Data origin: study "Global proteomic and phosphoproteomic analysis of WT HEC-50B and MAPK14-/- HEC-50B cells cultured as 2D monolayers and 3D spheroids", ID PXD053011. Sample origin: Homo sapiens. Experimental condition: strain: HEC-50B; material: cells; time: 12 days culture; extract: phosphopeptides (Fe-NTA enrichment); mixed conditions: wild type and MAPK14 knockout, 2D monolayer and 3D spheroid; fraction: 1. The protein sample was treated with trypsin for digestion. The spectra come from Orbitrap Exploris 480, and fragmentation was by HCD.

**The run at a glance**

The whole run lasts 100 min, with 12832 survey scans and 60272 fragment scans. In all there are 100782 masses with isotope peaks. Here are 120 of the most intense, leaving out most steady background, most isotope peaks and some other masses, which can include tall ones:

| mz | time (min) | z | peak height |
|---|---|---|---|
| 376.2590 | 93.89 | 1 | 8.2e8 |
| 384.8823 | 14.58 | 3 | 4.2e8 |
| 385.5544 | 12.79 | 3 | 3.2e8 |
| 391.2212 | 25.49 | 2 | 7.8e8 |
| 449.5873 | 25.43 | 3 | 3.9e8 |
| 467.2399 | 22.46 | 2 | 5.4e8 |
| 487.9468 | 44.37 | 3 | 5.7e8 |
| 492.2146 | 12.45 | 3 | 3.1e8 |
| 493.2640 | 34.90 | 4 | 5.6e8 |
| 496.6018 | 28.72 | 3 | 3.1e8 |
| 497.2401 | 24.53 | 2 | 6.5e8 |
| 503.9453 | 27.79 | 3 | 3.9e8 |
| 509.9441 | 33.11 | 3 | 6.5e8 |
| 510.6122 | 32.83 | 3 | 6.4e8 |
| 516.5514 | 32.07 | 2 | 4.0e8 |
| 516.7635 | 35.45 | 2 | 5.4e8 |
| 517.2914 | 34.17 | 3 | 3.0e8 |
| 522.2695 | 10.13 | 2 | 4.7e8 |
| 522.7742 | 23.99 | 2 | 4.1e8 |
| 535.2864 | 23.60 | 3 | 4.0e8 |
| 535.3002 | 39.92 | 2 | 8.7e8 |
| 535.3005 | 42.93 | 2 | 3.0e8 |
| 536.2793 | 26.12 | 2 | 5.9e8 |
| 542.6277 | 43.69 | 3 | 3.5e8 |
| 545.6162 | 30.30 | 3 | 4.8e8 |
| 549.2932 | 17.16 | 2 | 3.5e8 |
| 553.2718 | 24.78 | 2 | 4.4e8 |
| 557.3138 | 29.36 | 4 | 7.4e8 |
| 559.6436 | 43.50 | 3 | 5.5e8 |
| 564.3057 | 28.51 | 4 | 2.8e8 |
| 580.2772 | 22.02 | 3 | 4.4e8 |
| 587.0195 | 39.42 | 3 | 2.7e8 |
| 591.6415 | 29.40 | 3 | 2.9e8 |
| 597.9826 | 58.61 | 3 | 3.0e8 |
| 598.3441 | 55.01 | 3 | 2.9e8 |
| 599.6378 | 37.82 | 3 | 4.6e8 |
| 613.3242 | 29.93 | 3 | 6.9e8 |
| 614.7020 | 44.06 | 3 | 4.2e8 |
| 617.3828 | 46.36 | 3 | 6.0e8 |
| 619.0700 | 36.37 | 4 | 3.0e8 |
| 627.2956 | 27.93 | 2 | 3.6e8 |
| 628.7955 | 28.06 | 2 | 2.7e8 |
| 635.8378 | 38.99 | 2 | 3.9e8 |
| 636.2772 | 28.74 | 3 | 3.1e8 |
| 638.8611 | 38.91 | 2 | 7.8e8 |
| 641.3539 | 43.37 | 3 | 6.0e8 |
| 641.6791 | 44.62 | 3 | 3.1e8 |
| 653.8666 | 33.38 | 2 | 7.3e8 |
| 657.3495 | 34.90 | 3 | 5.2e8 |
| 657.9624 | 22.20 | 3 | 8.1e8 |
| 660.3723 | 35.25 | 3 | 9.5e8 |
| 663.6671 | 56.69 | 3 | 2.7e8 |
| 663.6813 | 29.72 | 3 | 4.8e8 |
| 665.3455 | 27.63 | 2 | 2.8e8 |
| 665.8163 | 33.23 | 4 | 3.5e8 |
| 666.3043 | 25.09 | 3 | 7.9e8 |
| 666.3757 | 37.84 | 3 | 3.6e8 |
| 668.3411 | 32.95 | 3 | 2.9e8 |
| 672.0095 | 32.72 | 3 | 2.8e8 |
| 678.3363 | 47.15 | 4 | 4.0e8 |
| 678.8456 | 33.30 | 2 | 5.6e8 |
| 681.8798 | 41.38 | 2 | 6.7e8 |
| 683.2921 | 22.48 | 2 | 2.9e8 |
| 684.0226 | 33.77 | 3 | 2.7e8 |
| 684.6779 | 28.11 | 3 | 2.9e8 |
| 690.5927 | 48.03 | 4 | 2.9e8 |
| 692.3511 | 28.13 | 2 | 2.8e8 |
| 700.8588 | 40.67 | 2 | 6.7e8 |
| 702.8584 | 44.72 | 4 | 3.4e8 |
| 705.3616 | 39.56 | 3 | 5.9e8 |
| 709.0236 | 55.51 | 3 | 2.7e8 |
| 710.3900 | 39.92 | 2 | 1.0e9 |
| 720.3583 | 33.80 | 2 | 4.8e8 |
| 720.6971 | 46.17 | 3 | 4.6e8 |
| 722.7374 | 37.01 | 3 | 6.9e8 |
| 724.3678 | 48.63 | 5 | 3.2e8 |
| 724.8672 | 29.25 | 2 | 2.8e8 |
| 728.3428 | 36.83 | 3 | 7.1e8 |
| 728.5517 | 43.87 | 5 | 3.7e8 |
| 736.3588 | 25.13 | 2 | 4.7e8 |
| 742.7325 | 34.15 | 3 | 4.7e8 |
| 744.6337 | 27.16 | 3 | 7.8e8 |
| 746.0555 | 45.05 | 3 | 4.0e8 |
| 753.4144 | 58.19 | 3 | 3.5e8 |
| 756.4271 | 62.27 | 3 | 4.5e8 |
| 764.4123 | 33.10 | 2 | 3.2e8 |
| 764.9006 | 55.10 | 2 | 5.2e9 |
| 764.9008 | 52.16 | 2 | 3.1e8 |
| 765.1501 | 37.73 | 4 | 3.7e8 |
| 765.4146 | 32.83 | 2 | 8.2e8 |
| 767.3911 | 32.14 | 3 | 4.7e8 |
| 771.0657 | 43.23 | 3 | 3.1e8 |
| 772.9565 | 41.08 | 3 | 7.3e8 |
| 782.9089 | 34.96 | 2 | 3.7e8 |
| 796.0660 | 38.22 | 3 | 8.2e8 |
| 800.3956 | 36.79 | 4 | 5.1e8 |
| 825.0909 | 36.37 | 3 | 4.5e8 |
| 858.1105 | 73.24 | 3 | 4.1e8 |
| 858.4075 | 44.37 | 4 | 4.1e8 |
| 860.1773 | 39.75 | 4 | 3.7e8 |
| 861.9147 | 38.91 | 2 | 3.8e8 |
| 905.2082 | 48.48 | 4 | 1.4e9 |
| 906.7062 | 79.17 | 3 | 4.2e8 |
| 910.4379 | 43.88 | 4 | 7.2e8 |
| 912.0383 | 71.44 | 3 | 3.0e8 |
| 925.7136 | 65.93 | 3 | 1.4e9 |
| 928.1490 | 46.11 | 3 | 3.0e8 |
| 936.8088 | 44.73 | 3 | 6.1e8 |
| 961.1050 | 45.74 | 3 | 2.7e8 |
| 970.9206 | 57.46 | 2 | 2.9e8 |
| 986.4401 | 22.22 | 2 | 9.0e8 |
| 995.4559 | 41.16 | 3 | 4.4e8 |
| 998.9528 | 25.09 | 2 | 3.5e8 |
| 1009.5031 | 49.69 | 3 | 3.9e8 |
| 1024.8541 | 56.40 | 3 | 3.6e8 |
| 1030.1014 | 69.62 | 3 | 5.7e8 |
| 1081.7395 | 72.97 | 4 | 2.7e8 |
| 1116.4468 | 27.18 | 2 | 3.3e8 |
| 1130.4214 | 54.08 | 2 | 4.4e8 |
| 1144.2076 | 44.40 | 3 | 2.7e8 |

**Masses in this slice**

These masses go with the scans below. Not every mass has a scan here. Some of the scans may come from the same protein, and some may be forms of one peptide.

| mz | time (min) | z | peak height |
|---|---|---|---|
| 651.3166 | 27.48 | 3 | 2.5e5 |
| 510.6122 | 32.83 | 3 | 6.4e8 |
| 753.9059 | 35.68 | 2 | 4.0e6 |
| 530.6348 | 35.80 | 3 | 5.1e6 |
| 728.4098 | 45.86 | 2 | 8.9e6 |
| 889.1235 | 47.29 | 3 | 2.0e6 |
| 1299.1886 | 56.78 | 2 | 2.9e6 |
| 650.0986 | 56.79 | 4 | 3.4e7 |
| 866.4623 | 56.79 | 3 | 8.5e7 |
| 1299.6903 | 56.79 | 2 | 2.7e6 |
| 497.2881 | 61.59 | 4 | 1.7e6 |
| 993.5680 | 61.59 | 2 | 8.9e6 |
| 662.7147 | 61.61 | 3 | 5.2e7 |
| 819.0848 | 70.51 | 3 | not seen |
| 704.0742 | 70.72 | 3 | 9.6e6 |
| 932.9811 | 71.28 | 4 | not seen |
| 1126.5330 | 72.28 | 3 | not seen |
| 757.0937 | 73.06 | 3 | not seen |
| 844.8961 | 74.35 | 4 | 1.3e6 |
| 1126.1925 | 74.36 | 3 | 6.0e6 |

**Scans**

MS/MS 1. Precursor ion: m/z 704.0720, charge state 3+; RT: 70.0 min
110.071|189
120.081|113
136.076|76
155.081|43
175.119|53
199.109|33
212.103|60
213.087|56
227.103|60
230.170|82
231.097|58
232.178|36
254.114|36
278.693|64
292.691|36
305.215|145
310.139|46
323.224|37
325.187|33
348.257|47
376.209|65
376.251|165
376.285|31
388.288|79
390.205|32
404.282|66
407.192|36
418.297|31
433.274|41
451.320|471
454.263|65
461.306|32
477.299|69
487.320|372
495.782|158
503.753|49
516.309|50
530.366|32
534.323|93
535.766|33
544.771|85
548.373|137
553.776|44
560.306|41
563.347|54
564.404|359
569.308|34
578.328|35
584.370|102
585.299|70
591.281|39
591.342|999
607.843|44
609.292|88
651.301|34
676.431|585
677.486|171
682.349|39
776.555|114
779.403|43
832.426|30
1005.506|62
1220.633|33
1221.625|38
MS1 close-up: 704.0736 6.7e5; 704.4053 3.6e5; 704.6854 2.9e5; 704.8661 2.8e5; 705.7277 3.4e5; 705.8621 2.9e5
Shortlist:
* (+304.21)-VT(+79.97)PPPETEVVLIK(+304.21) (0.99)
Protein: Microtubule-associated protein 4 (MAP4, P27816)
Annotation:
451.320	y(1)
487.320	b(2)-H3PO4
564.404	y(2)
677.486	y(3)
305.215	tag ion
776.555	y(4)
584.370	b(3)-H3PO4
585.299	b(2)
404.282	b(1)
1005.506	b(6)
779.403	b(4)
682.349	b(3)
651.301	internal PPPETE
376.285	a(1)

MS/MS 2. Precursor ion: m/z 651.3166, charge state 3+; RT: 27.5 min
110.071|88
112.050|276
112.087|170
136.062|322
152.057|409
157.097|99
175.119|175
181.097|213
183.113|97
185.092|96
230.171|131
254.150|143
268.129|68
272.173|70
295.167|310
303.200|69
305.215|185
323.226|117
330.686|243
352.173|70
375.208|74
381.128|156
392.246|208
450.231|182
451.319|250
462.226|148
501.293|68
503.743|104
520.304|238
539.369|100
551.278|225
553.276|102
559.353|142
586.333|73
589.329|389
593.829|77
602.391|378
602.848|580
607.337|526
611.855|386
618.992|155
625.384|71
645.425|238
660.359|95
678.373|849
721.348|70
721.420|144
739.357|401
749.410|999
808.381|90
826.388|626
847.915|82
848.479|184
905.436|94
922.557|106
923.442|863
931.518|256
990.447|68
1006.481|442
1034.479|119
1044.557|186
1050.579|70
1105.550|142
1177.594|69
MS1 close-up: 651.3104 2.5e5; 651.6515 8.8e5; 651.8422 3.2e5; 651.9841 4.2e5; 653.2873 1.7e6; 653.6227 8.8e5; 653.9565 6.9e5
Shortlist:
* (+304.21)-SQSAAVT(+79.97)PSSTTSSTR (0.99)
Protein: Proteasomal ubiquitin receptor ADRM1 (ADRM1, Q16186)
Annotation:
749.410	b(5)
923.442	y(9)
678.373	b(4)
826.388	y(8)
607.337	b(3)
1006.481	y(10)-H3PO4
739.357	y(7)
589.329	b(3)-H2O
931.518	b(7)-H3PO4
520.304	b(2)
551.278	y(5)
392.246	b(1)
305.215	tag ion
848.479	b(6)
450.231	y(4)
175.119	y(1)
112.087	imm. R-NH3
462.226	y(9)++
721.420	a(5)
1105.550	y(11)-H3PO4
503.743	y(10)-H3PO4++
553.276	y(11)-H3PO4++
157.097	internal PS-CO
185.092	internal PS
660.359	b(4)-H2O
905.436	y(9)-H2O
808.381	y(8)-H2O
721.348	y(7)-H2O

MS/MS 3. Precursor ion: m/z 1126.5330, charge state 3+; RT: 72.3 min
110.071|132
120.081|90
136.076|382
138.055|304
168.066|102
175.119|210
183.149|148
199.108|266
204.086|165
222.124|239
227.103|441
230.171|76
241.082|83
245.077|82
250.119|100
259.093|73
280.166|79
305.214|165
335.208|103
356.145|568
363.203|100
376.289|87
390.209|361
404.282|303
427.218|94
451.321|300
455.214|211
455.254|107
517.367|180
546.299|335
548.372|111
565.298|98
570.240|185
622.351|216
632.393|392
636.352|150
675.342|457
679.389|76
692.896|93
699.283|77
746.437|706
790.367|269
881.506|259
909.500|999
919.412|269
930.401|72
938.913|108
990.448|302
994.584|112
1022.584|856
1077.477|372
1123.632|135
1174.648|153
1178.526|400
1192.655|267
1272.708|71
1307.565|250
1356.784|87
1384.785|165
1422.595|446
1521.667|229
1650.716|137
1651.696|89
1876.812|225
Shortlist:
* (+304.21)-VLDNYLTS(+79.97)PLPEEVDETSAEDEGVSQR at M+1 (0.99)
Protein: Chloride intracellular channel protein 1 (CLIC1, O00299)
Annotation:
909.500	b(5)
1022.584	b(6)
746.437	b(4)
356.145	internal PEE
675.342	y(6)
1422.595	y(13)
227.103	internal PE
1178.526	y(11)
632.393	b(3)
136.076	imm. Y
1077.477	y(10)
390.209	y(3)
546.299	y(5)
404.282	b(1)
990.448	y(9)
790.367	y(7)
919.412	y(8)
1192.655	b(8)-H3PO4
199.108	internal PE-CO
881.506	a(5)
1307.565	y(12)
1521.667	y(14)
1876.812	y(17)
455.214	internal PEEV
175.119	y(1)
570.240	internal PEEVD
517.367	b(2)
305.214	tag ion
1650.716	y(15)
1123.632	b(7)
994.584	a(6)
938.913	y(17)++
376.289	a(1)
241.082	internal EE-H2O
245.077	internal DE
699.283	internal PEEVDE
259.093	internal EE
930.401	y(17)-NH3++

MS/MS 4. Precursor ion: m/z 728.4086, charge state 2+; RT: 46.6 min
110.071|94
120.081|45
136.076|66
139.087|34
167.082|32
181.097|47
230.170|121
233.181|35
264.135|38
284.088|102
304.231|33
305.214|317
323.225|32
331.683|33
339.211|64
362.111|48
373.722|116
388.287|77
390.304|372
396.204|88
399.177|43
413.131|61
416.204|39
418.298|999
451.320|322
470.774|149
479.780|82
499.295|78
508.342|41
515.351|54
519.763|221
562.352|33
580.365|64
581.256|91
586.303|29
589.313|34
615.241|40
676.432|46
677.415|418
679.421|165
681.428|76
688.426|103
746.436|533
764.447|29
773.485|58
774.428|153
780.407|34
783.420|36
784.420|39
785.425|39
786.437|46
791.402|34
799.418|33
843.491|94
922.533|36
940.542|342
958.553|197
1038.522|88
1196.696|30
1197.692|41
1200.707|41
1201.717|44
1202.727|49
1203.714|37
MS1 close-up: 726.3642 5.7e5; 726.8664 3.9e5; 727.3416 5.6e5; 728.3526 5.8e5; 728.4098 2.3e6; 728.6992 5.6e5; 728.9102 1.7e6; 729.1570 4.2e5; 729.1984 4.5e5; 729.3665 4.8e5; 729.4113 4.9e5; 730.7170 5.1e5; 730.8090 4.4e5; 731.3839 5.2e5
Shortlist:
* (+304.21)-LPPS(+79.97)PEK(+304.21) (0.99)
Protein: Microtubule-associated protein 4 (MAP4, P27816)
Annotation:
418.298	b(1)
746.436	y(4)-H3PO4
677.415	y(3)
390.304	a(1)
940.542	y(6)-H3PO4
451.320	y(1)
305.214	tag ion
519.763	y(6)++
679.421	prec-H3PO4++
470.774	y(6)-H3PO4++
373.722	y(4)-H3PO4++
843.491	y(5)-H3PO4
1038.522	y(6)
681.428	b(4)-H3PO4
580.365	y(2)
515.351	b(2)
362.111	internal PPS(+79.97)
562.352	y(2)-H2O

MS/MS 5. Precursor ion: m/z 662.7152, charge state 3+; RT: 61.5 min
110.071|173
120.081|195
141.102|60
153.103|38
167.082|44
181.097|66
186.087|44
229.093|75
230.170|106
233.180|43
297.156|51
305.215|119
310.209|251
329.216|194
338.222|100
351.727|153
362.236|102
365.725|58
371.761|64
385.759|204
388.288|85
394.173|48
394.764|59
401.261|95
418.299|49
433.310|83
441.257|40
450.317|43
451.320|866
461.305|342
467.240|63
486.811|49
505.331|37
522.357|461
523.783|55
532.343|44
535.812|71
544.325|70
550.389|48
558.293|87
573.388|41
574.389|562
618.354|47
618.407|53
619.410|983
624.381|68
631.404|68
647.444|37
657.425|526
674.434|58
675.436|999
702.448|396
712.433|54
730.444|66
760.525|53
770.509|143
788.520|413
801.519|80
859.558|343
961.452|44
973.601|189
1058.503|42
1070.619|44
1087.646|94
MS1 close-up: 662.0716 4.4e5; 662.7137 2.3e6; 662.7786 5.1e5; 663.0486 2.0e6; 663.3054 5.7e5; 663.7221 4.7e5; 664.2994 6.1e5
Shortlist:
* (+304.21)-GVLTLANNVT(+79.97)PAK(+304.21) (0.99)
Protein: Microtubule-associated protein 4 (MAP4, P27816)
Annotation:
675.436	b(4)
619.410	y(3)
451.320	y(1)
574.389	b(3)
657.425	b(4)-H2O
522.357	y(2)
788.520	b(5)
702.448	y(4)-H3PO4
859.558	b(6)
461.305	b(2)
310.209	y(3)++
973.601	b(7)
351.727	y(4)-H3PO4++
770.509	b(5)-H2O
305.215	tag ion
362.236	b(1)
401.261	y(5)-H3PO4++
1087.646	b(8)
433.310	a(2)
801.519	y(5)-H3PO4
229.093	internal NN
760.525	a(5)
1070.619	b(8)-NH3
186.087	internal AN
505.331	y(2)-NH3
647.444	a(4)

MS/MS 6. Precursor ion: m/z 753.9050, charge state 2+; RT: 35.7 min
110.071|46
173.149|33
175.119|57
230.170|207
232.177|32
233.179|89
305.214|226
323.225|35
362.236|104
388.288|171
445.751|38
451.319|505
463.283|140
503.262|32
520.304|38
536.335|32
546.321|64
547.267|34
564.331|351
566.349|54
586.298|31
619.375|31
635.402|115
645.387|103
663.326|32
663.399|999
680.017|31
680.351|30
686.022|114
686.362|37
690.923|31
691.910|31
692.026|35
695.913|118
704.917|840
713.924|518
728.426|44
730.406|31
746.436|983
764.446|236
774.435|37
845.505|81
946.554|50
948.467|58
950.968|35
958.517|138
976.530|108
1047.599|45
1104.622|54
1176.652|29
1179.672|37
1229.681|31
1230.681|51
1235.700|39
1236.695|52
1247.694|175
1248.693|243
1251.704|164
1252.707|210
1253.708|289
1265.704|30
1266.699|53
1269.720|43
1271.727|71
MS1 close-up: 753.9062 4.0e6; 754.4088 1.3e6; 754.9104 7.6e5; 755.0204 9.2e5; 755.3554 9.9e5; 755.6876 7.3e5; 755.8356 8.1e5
Shortlist:
* (+304.21)-GTTVT(+79.97)PDK(+304.21) (0.85)
* (+304.21)-GTT(+79.97)VTPDK(+304.21) (0.15)
These differ only in where the modification sits.
Protein: Proteasomal ubiquitin receptor ADRM1 (ADRM1, Q16186)
Annotation (first sequence):
663.399	b(4)
746.436	b(5)-H3PO4
704.917	prec-H3PO4++
451.319	y(1)
564.331	b(3)
305.214	tag ion
463.283	b(2)
958.517	b(7)-H3PO4
635.402	a(4)
362.236	b(1)
645.387	b(4)-H2O
845.505	y(5)-H3PO4
546.321	b(3)-H2O
566.349	y(2)
946.554	y(6)-H3PO4
1047.599	y(7)-H3PO4
536.335	a(3)

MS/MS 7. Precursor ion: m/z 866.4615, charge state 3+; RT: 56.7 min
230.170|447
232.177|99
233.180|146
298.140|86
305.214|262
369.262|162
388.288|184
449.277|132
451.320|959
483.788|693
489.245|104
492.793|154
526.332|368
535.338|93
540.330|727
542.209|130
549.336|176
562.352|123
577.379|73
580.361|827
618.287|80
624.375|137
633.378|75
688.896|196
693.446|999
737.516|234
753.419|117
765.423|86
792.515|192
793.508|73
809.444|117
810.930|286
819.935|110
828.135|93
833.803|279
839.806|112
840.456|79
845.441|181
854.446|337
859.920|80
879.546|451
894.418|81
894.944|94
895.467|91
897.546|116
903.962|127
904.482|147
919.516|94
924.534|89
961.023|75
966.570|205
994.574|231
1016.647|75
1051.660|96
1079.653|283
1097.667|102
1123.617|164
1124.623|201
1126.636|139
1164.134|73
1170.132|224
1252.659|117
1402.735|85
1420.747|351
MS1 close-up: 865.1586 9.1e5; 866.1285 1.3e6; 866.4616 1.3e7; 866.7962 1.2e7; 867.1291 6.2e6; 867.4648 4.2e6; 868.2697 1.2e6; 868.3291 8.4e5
Shortlist:
* (+304.21)-K(+304.21)C(+57.02)S(+79.97)LPAEEDSVLEK(+304.21) (0.99)
Protein: Microtubule-associated protein 4 (MAP4, P27816)
Annotation:
693.446	y(3)
451.320	y(1)
580.361	y(2)
540.330	b(4)-H3PO4++
483.788	b(3)-H3PO4++
879.546	y(5)
1420.747	y(10)
854.446	b(10)-H3PO4++
810.930	b(9)-H3PO4++
1079.653	b(4)-H3PO4
833.803	prec-H3PO4+++
305.214	tag ion
737.516	b(1)
994.574	y(6)
966.570	b(3)-H3PO4
1124.623	y(7) isotope
688.896	b(7)-H3PO4++
792.515	y(4)
1123.617	y(7)
369.262	b(1)++
624.375	b(6)-H3PO4++
449.277	b(2)++
542.209	internal PAEED
562.352	y(2)-H2O
753.419	b(8)-H3PO4++
1252.659	y(8)
897.546	b(2)
298.140	internal PAE
1402.735	y(10)-H2O
859.920	b(9)++

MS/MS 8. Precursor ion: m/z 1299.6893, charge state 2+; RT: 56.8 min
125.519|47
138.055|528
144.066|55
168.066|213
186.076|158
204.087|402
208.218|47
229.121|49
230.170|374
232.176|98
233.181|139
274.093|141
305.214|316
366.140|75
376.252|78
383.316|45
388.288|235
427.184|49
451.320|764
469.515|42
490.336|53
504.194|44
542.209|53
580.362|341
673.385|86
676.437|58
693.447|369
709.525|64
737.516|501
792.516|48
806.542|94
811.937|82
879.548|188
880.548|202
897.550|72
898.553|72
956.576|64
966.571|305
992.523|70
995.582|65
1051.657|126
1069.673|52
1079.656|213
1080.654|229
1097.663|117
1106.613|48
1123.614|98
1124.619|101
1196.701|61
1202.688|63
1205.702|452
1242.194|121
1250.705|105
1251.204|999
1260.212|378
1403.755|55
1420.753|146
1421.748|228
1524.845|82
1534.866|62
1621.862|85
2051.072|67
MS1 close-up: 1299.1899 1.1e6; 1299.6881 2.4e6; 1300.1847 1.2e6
Shortlist:
* (+304.21)-K(+304.21)C(+57.02)S(+79.97)LPAEEDSVLEK(+304.21) at M+1 (0.99)
Protein: Microtubule-associated protein 4 (MAP4, P27816)
Annotation:
451.320	y(1)
737.516	b(1)
693.447	y(3)
580.362	y(2)
305.214	tag ion
966.571	b(3)-H3PO4
1080.654	b(4)-H3PO4 isotope
1421.748	y(10) isotope
1079.656	b(4)-H3PO4
880.548	y(5) isotope
879.548	y(5)
1420.753	y(10)
1124.619	y(7) isotope
1123.614	y(7)
898.553	b(2) isotope
897.550	b(2)
709.525	a(1)
542.209	internal PAEED
427.184	internal PAEE
792.516	y(4)

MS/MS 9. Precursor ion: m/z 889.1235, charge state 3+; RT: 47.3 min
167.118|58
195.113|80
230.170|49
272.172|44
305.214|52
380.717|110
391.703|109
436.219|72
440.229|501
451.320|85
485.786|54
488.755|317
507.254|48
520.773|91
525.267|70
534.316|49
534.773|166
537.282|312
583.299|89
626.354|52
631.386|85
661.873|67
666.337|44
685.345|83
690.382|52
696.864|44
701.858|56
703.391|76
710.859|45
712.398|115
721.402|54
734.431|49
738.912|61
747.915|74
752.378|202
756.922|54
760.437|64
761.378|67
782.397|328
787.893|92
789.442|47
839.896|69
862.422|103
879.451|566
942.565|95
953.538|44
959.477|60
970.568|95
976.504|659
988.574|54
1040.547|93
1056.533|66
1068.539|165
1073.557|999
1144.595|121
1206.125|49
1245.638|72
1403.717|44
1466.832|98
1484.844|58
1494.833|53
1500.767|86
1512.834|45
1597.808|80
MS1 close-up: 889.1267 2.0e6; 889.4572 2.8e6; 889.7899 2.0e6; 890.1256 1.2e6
Shortlist:
* (+304.21)-T(+79.97)RSEPLPPSATAPPPPGPMQPR (0.60)
* (+304.21)-TRS(+79.97)EPLPPSATAPPPPGPMQPR (0.35)
These differ only in where the modification sits.
Protein: Histone deacetylase 7 (HDAC7, Q8WUI4)
Annotation (first sequence):
1073.557	y(10)
976.504	y(9)
879.451	y(8)
440.229	y(8)++
782.397	y(7)
488.755	y(9)++
537.282	y(10)++
752.378	b(11)-H2O++
534.773	b(6)++
1068.539	b(6)
1144.595	y(11)
712.398	b(11)-H3PO4++
380.717	b(4)-H3PO4++
391.703	y(7)++
862.422	y(8)-NH3
970.568	b(6)-H3PO4
1040.547	a(6)
787.893	b(12)-H2O++
583.299	b(7)++
1500.767	y(15)
631.386	b(3)-H3PO4
685.345	y(6)
1597.808	y(16)
195.113	internal PP
747.915	b(12)-H3PO4++
1245.638	y(12)
525.267	internal PPSATA
761.378	b(11)++
661.873	b(10)-H3PO4++
1056.533	y(10)-NH3
760.437	b(4)-H3PO4
959.477	y(9)-NH3
167.118	internal PP-CO
701.858	b(10)-H2O++
485.786	b(6)-H3PO4++
1494.833	b(12)-H3PO4
305.214	tag ion
626.354	b(9)-H3PO4++
534.316	b(7)-H3PO4++
710.859	b(10)++
1403.717	y(14)
272.172	y(2)
666.337	b(9)-H2O++

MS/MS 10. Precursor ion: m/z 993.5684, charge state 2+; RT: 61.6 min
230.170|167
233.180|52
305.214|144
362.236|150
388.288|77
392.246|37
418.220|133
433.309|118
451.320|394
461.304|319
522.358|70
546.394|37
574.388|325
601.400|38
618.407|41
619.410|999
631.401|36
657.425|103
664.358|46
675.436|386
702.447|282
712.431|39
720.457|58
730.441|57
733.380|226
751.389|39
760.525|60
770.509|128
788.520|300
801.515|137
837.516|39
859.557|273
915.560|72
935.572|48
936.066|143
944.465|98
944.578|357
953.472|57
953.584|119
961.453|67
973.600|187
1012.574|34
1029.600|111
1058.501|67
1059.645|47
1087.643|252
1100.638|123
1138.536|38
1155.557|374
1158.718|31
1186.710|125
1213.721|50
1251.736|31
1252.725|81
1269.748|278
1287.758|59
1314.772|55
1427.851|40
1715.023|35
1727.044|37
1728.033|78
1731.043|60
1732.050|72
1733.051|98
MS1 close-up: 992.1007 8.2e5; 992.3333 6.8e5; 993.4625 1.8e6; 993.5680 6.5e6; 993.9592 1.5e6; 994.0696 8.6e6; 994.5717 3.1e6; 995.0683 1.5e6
The same neutral mass as scan 5, in a different charge state and at about the same time. Shared peaks include that scan's b(4), b(5), b(6), b(7), b(8), y(1), y(2) and y(3).
Shortlist:
* (+304.21)-GVLTLANNVT(+79.97)PAK(+304.21) (0.99)
Protein: Microtubule-associated protein 4 (MAP4, P27816)
Annotation:
619.410	y(3)
451.320	y(1)
675.436	b(4)
944.578	prec-H3PO4++
574.388	b(3)
461.304	b(2)
788.520	b(5)
702.447	y(4)-H3PO4
1269.748	b(10)-H3PO4
859.557	b(6)
1087.643	b(8)
973.600	b(7)
362.236	b(1)
305.214	tag ion
801.515	y(5)-H3PO4
770.509	b(5)-H2O
1186.710	b(9)
1100.638	y(8)-H3PO4
433.309	a(2)
1029.600	y(7)-H3PO4
657.425	b(4)-H2O
915.560	y(6)-H3PO4
522.358	y(2)
760.525	a(5)
1314.772	y(10)-H3PO4
1213.721	y(9)-H3PO4
1059.645	a(8)
1427.851	y(11)-H3PO4
601.400	y(3)-H2O
546.394	a(3)
1158.718	a(9)

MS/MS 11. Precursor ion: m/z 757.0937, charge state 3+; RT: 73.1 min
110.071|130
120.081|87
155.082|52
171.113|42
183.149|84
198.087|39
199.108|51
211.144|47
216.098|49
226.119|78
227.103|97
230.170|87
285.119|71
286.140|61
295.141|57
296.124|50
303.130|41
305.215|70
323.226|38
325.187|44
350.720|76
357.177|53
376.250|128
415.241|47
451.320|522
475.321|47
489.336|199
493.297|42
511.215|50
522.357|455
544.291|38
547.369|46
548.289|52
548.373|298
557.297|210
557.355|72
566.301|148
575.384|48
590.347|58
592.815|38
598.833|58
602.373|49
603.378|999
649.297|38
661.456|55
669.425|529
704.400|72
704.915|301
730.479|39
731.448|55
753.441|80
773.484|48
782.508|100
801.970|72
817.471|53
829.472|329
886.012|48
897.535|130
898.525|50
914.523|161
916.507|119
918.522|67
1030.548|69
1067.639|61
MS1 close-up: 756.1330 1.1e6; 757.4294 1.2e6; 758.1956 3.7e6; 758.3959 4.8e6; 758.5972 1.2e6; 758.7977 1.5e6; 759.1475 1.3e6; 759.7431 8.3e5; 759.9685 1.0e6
Shortlist:
* (+304.21)-ALNPESNTAGLDIFAK(+304.21) (0.99)
Protein: Chloride intracellular channel protein 1 (CLIC1, O00299)
Annotation:
603.378	b(3)
669.425	y(3)
451.320	y(1)
522.357	y(2)
829.472	b(5)
489.336	b(2)
897.535	y(5)
376.250	b(1)
916.507	b(6)
782.508	y(4)
227.103	internal PE
120.081	imm. F
285.119	internal SNT-H2O
305.215	tag ion
1030.548	b(7)
286.140	internal GLD
1067.639	y(7)
357.177	internal AGLD
199.108	internal PE-CO
216.098	internal NT
575.384	a(3)
325.187	internal LNP
171.113	internal GL
303.130	internal SNT
198.087	internal NT-H2O

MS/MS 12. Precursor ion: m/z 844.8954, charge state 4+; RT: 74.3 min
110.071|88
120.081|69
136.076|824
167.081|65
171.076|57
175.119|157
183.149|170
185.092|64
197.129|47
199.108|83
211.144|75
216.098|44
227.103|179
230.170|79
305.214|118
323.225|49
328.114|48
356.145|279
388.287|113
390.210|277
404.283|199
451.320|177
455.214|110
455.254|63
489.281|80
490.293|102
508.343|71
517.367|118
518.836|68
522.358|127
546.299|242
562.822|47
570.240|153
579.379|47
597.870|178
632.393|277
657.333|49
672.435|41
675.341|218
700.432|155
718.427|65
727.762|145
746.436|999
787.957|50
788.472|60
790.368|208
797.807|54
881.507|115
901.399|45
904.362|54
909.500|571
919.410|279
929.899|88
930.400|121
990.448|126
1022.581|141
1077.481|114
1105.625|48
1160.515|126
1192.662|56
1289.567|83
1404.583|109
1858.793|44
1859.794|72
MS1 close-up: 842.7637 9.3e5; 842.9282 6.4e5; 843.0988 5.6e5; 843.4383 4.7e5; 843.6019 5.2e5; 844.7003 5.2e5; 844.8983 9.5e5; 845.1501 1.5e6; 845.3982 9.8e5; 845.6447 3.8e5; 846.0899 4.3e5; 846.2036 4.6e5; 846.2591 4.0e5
Shortlist:
* (+304.21)-VLDNYLTSPLPEEVDET(+79.97)SAEDEGVSQR (0.90)
* (+304.21)-VLDNYLTSPLPEEVDETS(+79.97)AEDEGVSQR (0.10)
These differ only in where the modification sits.
Protein: Chloride intracellular channel protein 1 (CLIC1, O00299)
Annotation (first sequence):
746.436	b(4)
136.076	imm. Y
909.500	b(5)
356.145	internal PEE
919.410	y(8)
390.210	y(3)
632.393	b(3)
546.299	y(5)
675.341	y(6)
790.368	y(7)
404.283	b(1)
227.103	internal PE
183.149	internal PL-CO
175.119	y(1)
570.240	internal PEEVD
1022.581	b(6)
990.448	y(9)
1160.515	y(11)-H3PO4
930.400	y(17)-H3PO4++ isotope
517.367	b(2)
305.214	tag ion
881.507	a(5)
1077.481	y(10)
455.214	internal PEEV
1404.583	y(13)-H3PO4
929.899	y(17)-H3PO4++
199.108	internal PE-CO
1289.567	y(12)-H3PO4
489.281	y(4)
211.144	internal PL
1859.794	y(17)-H3PO4 isotope
167.081	internal SP-H2O
185.092	internal SP
1192.662	b(8)-H2O
657.333	y(6)-H2O
1105.625	b(7)-H2O
901.399	y(8)-H2O
1858.793	y(17)-H3PO4
216.098	internal SQ

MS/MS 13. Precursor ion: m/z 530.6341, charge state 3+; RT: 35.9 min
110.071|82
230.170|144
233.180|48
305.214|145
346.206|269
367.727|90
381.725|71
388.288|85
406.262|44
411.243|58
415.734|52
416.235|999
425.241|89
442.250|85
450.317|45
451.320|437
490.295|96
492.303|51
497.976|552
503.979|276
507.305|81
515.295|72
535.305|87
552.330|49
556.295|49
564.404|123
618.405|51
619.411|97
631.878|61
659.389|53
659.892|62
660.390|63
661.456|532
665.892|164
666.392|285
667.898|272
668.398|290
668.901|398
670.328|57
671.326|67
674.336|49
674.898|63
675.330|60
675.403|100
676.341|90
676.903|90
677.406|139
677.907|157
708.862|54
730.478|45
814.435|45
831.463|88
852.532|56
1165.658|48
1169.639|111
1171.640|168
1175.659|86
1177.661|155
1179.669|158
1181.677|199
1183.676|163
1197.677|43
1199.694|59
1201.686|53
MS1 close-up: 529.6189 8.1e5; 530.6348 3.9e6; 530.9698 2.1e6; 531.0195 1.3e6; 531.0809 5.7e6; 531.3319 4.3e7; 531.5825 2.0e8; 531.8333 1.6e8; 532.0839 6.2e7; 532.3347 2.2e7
Shortlist:
* (+304.21)-TERAS(+79.97)PIK(+304.21) (0.99)
Protein: Microtubule-associated protein 4 (MAP4, P27816)
Annotation:
416.235	b(5)-H3PO4++
497.976	prec-H3PO4+++
661.456	y(3)
451.320	y(1)
346.206	b(3)++
305.214	tag ion
564.404	y(2)
831.463	b(5)-H3PO4
535.305	b(2)
507.305	a(2)
381.725	b(4)++
730.478	y(4)-H3PO4
406.262	b(1)

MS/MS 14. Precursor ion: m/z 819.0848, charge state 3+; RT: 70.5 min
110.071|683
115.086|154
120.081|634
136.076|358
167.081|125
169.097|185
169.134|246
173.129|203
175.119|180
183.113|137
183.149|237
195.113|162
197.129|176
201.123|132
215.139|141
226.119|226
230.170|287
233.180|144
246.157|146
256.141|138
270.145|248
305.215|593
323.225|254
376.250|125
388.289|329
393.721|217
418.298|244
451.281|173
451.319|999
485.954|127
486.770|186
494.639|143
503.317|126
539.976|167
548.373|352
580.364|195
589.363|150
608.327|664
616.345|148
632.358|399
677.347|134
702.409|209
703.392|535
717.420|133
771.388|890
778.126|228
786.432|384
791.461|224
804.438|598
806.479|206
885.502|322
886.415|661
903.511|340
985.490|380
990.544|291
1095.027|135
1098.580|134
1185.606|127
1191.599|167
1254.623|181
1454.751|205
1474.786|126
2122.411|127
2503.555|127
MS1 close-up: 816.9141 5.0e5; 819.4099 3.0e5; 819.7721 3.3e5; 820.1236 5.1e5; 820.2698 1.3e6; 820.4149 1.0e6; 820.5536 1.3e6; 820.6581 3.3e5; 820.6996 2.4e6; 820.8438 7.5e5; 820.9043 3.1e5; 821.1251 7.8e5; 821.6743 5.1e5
Shortlist:
* (+304.21)-PTEATVSLS(+79.97)SLVDYPHQAR (0.75)
* (+304.21)-PTEATVS(+79.97)LSSLVDYPHQAR (0.10)
These differ only in where the modification sits.
Protein: Rho GTPase-activating protein 45 (ARHGAP45, Q92619)
Annotation (first sequence):
771.388	y(6)
110.071	imm. H
608.327	y(5)
886.415	y(7)
804.438	b(5)
305.215	tag ion
703.392	b(4)
632.358	b(3)
985.490	y(8)
136.076	imm. Y
903.511	b(6)
885.502	b(6)-H2O
990.544	b(7)
1454.751	y(13)-H3PO4
173.129	internal TV-CO
1254.623	y(11)-H3PO4
175.119	y(1)
246.157	y(2)
256.141	y(4)++
183.113	internal TV-H2O
1098.580	y(9)
201.123	internal TV
1185.606	y(10)
503.317	b(2)

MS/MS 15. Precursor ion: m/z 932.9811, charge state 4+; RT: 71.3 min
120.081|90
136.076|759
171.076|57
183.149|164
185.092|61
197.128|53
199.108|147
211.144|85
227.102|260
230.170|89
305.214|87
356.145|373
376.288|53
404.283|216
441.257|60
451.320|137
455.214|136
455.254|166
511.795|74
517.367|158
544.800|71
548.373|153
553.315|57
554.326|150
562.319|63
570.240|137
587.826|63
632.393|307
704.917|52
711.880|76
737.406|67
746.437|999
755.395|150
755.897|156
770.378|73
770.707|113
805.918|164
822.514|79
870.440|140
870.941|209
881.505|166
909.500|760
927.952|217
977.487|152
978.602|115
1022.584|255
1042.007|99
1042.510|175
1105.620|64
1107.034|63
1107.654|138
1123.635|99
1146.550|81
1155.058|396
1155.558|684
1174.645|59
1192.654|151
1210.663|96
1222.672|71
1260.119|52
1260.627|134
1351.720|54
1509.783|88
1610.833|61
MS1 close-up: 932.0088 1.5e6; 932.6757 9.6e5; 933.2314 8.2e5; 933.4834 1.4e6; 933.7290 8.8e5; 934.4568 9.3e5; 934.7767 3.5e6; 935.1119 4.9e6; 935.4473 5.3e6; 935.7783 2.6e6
Compared with scan 12, the neutral mass is about 352.34 Da heavier. Recurring here: that scan's b(1), b(2), b(3), b(4), b(5) and b(6).
Shortlist:
* (+304.21)-VLDNYLTSPLPEEVDETSAEDEGVSQRK(+304.21) (0.99)
Protein: Chloride intracellular channel protein 1 (CLIC1, O00299)
Annotation:
746.437	b(4)
909.500	b(5)
136.076	imm. Y
1155.558	y(18)++ isotope
1155.058	y(18)++
356.145	internal PEE
632.393	b(3)
227.102	internal PE
1022.584	b(6)
927.952	y(14)++
404.283	b(1)
870.941	y(13)++ isotope
1042.510	y(16)++ isotope
881.505	a(5)
183.149	internal PL-CO
805.918	y(12)++
517.367	b(2)
755.897	y(11)++ isotope
977.487	y(15)++
1192.654	b(8)-H2O
554.326	y(7)++
755.395	y(11)++
199.108	internal PE-CO
870.440	y(13)++
1107.654	y(7)
451.320	y(1)
570.240	internal PEEVD
455.214	internal PEEV
1260.627	y(20)++ isotope
978.602	y(6)
770.707	y(18)+++ isotope
1123.635	b(7)
1042.007	y(16)++
1210.663	b(8)
1509.783	y(11)
305.214	tag ion
211.144	internal PL
1146.550	y(18)-NH3++
822.514	y(4)
711.880	y(10)++
770.378	y(18)+++
1222.672	y(8)
1105.620	b(7)-H2O
1610.833	y(12)
185.092	internal SP
1351.720	y(9)
376.288	a(1)
1260.119	y(20)++

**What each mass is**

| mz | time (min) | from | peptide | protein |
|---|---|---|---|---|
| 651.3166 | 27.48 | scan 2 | (+304.21)-SQSAAVT(+79.97)PSSTTSSTR | ADRM1 |
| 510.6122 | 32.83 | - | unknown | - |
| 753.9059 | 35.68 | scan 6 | (+304.21)-GTTVT(+79.97)PDK(+304.21) (site uncertain) | ADRM1 |
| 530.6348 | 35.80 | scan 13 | (+304.21)-TERAS(+79.97)PIK(+304.21) | MAP4 |
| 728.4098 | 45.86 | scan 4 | (+304.21)-LPPS(+79.97)PEK(+304.21) | MAP4 |
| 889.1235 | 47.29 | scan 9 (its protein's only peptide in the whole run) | (+304.21)-T(+79.97)RSEPLPPSATAPPPPGPMQPR (site uncertain) | HDAC7 (rests on one peptide) |
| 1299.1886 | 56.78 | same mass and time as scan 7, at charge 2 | (+304.21)-K(+304.21)C(+57.02)S(+79.97)LPAEEDSVLEK(+304.21) | MAP4 |
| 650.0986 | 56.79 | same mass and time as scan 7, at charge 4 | (+304.21)-K(+304.21)C(+57.02)S(+79.97)LPAEEDSVLEK(+304.21) | MAP4 |
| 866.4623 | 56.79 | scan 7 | (+304.21)-K(+304.21)C(+57.02)S(+79.97)LPAEEDSVLEK(+304.21) | MAP4 |
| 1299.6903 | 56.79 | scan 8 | (+304.21)-K(+304.21)C(+57.02)S(+79.97)LPAEEDSVLEK(+304.21) at M+1 | MAP4 |
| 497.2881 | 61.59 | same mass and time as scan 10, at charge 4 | (+304.21)-GVLTLANNVT(+79.97)PAK(+304.21) | MAP4 |
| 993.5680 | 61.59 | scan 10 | (+304.21)-GVLTLANNVT(+79.97)PAK(+304.21) | MAP4 |
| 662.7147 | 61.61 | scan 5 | (+304.21)-GVLTLANNVT(+79.97)PAK(+304.21) | MAP4 |
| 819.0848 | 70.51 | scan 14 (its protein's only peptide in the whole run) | (+304.21)-PTEATVSLS(+79.97)SLVDYPHQAR (site uncertain) | ARHGAP45 (rests on one peptide) |
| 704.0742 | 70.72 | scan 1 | (+304.21)-VT(+79.97)PPPETEVVLIK(+304.21) | MAP4 |
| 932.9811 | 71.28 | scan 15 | (+304.21)-VLDNYLTSPLPEEVDETSAEDEGVSQRK(+304.21) | CLIC1 |
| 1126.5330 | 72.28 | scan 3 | (+304.21)-VLDNYLTS(+79.97)PLPEEVDETSAEDEGVSQR at M+1 | CLIC1 |
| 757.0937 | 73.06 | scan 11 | (+304.21)-ALNPESNTAGLDIFAK(+304.21) | CLIC1 |
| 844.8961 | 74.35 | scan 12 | (+304.21)-VLDNYLTSPLPEEVDET(+79.97)SAEDEGVSQR (site uncertain) | CLIC1 |
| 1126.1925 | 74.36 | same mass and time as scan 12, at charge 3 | (+304.21)-VLDNYLTSPLPEEVDET(+79.97)SAEDEGVSQR (site uncertain) | CLIC1 |

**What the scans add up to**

- Scans 1, 4, 5, 7, 8, 10 and 13: 5 peptides of Microtubule-associated protein 4 (MAP4, P27816). These scans cover residues 354-361, 520-532, 562-574, 634-647 and 693-699 of its 1152 residues.
- Scans 2 and 6: 2 peptides of Proteasomal ubiquitin receptor ADRM1 (ADRM1, Q16186). These scans cover residues 35-42 and 211-226 of its 407 residues.
- Scans 3, 11, 12 and 15: 3 peptides of Chloride intracellular channel protein 1 (CLIC1, O00299). These scans cover residues 98-113 and 139-166 of its 241 residues.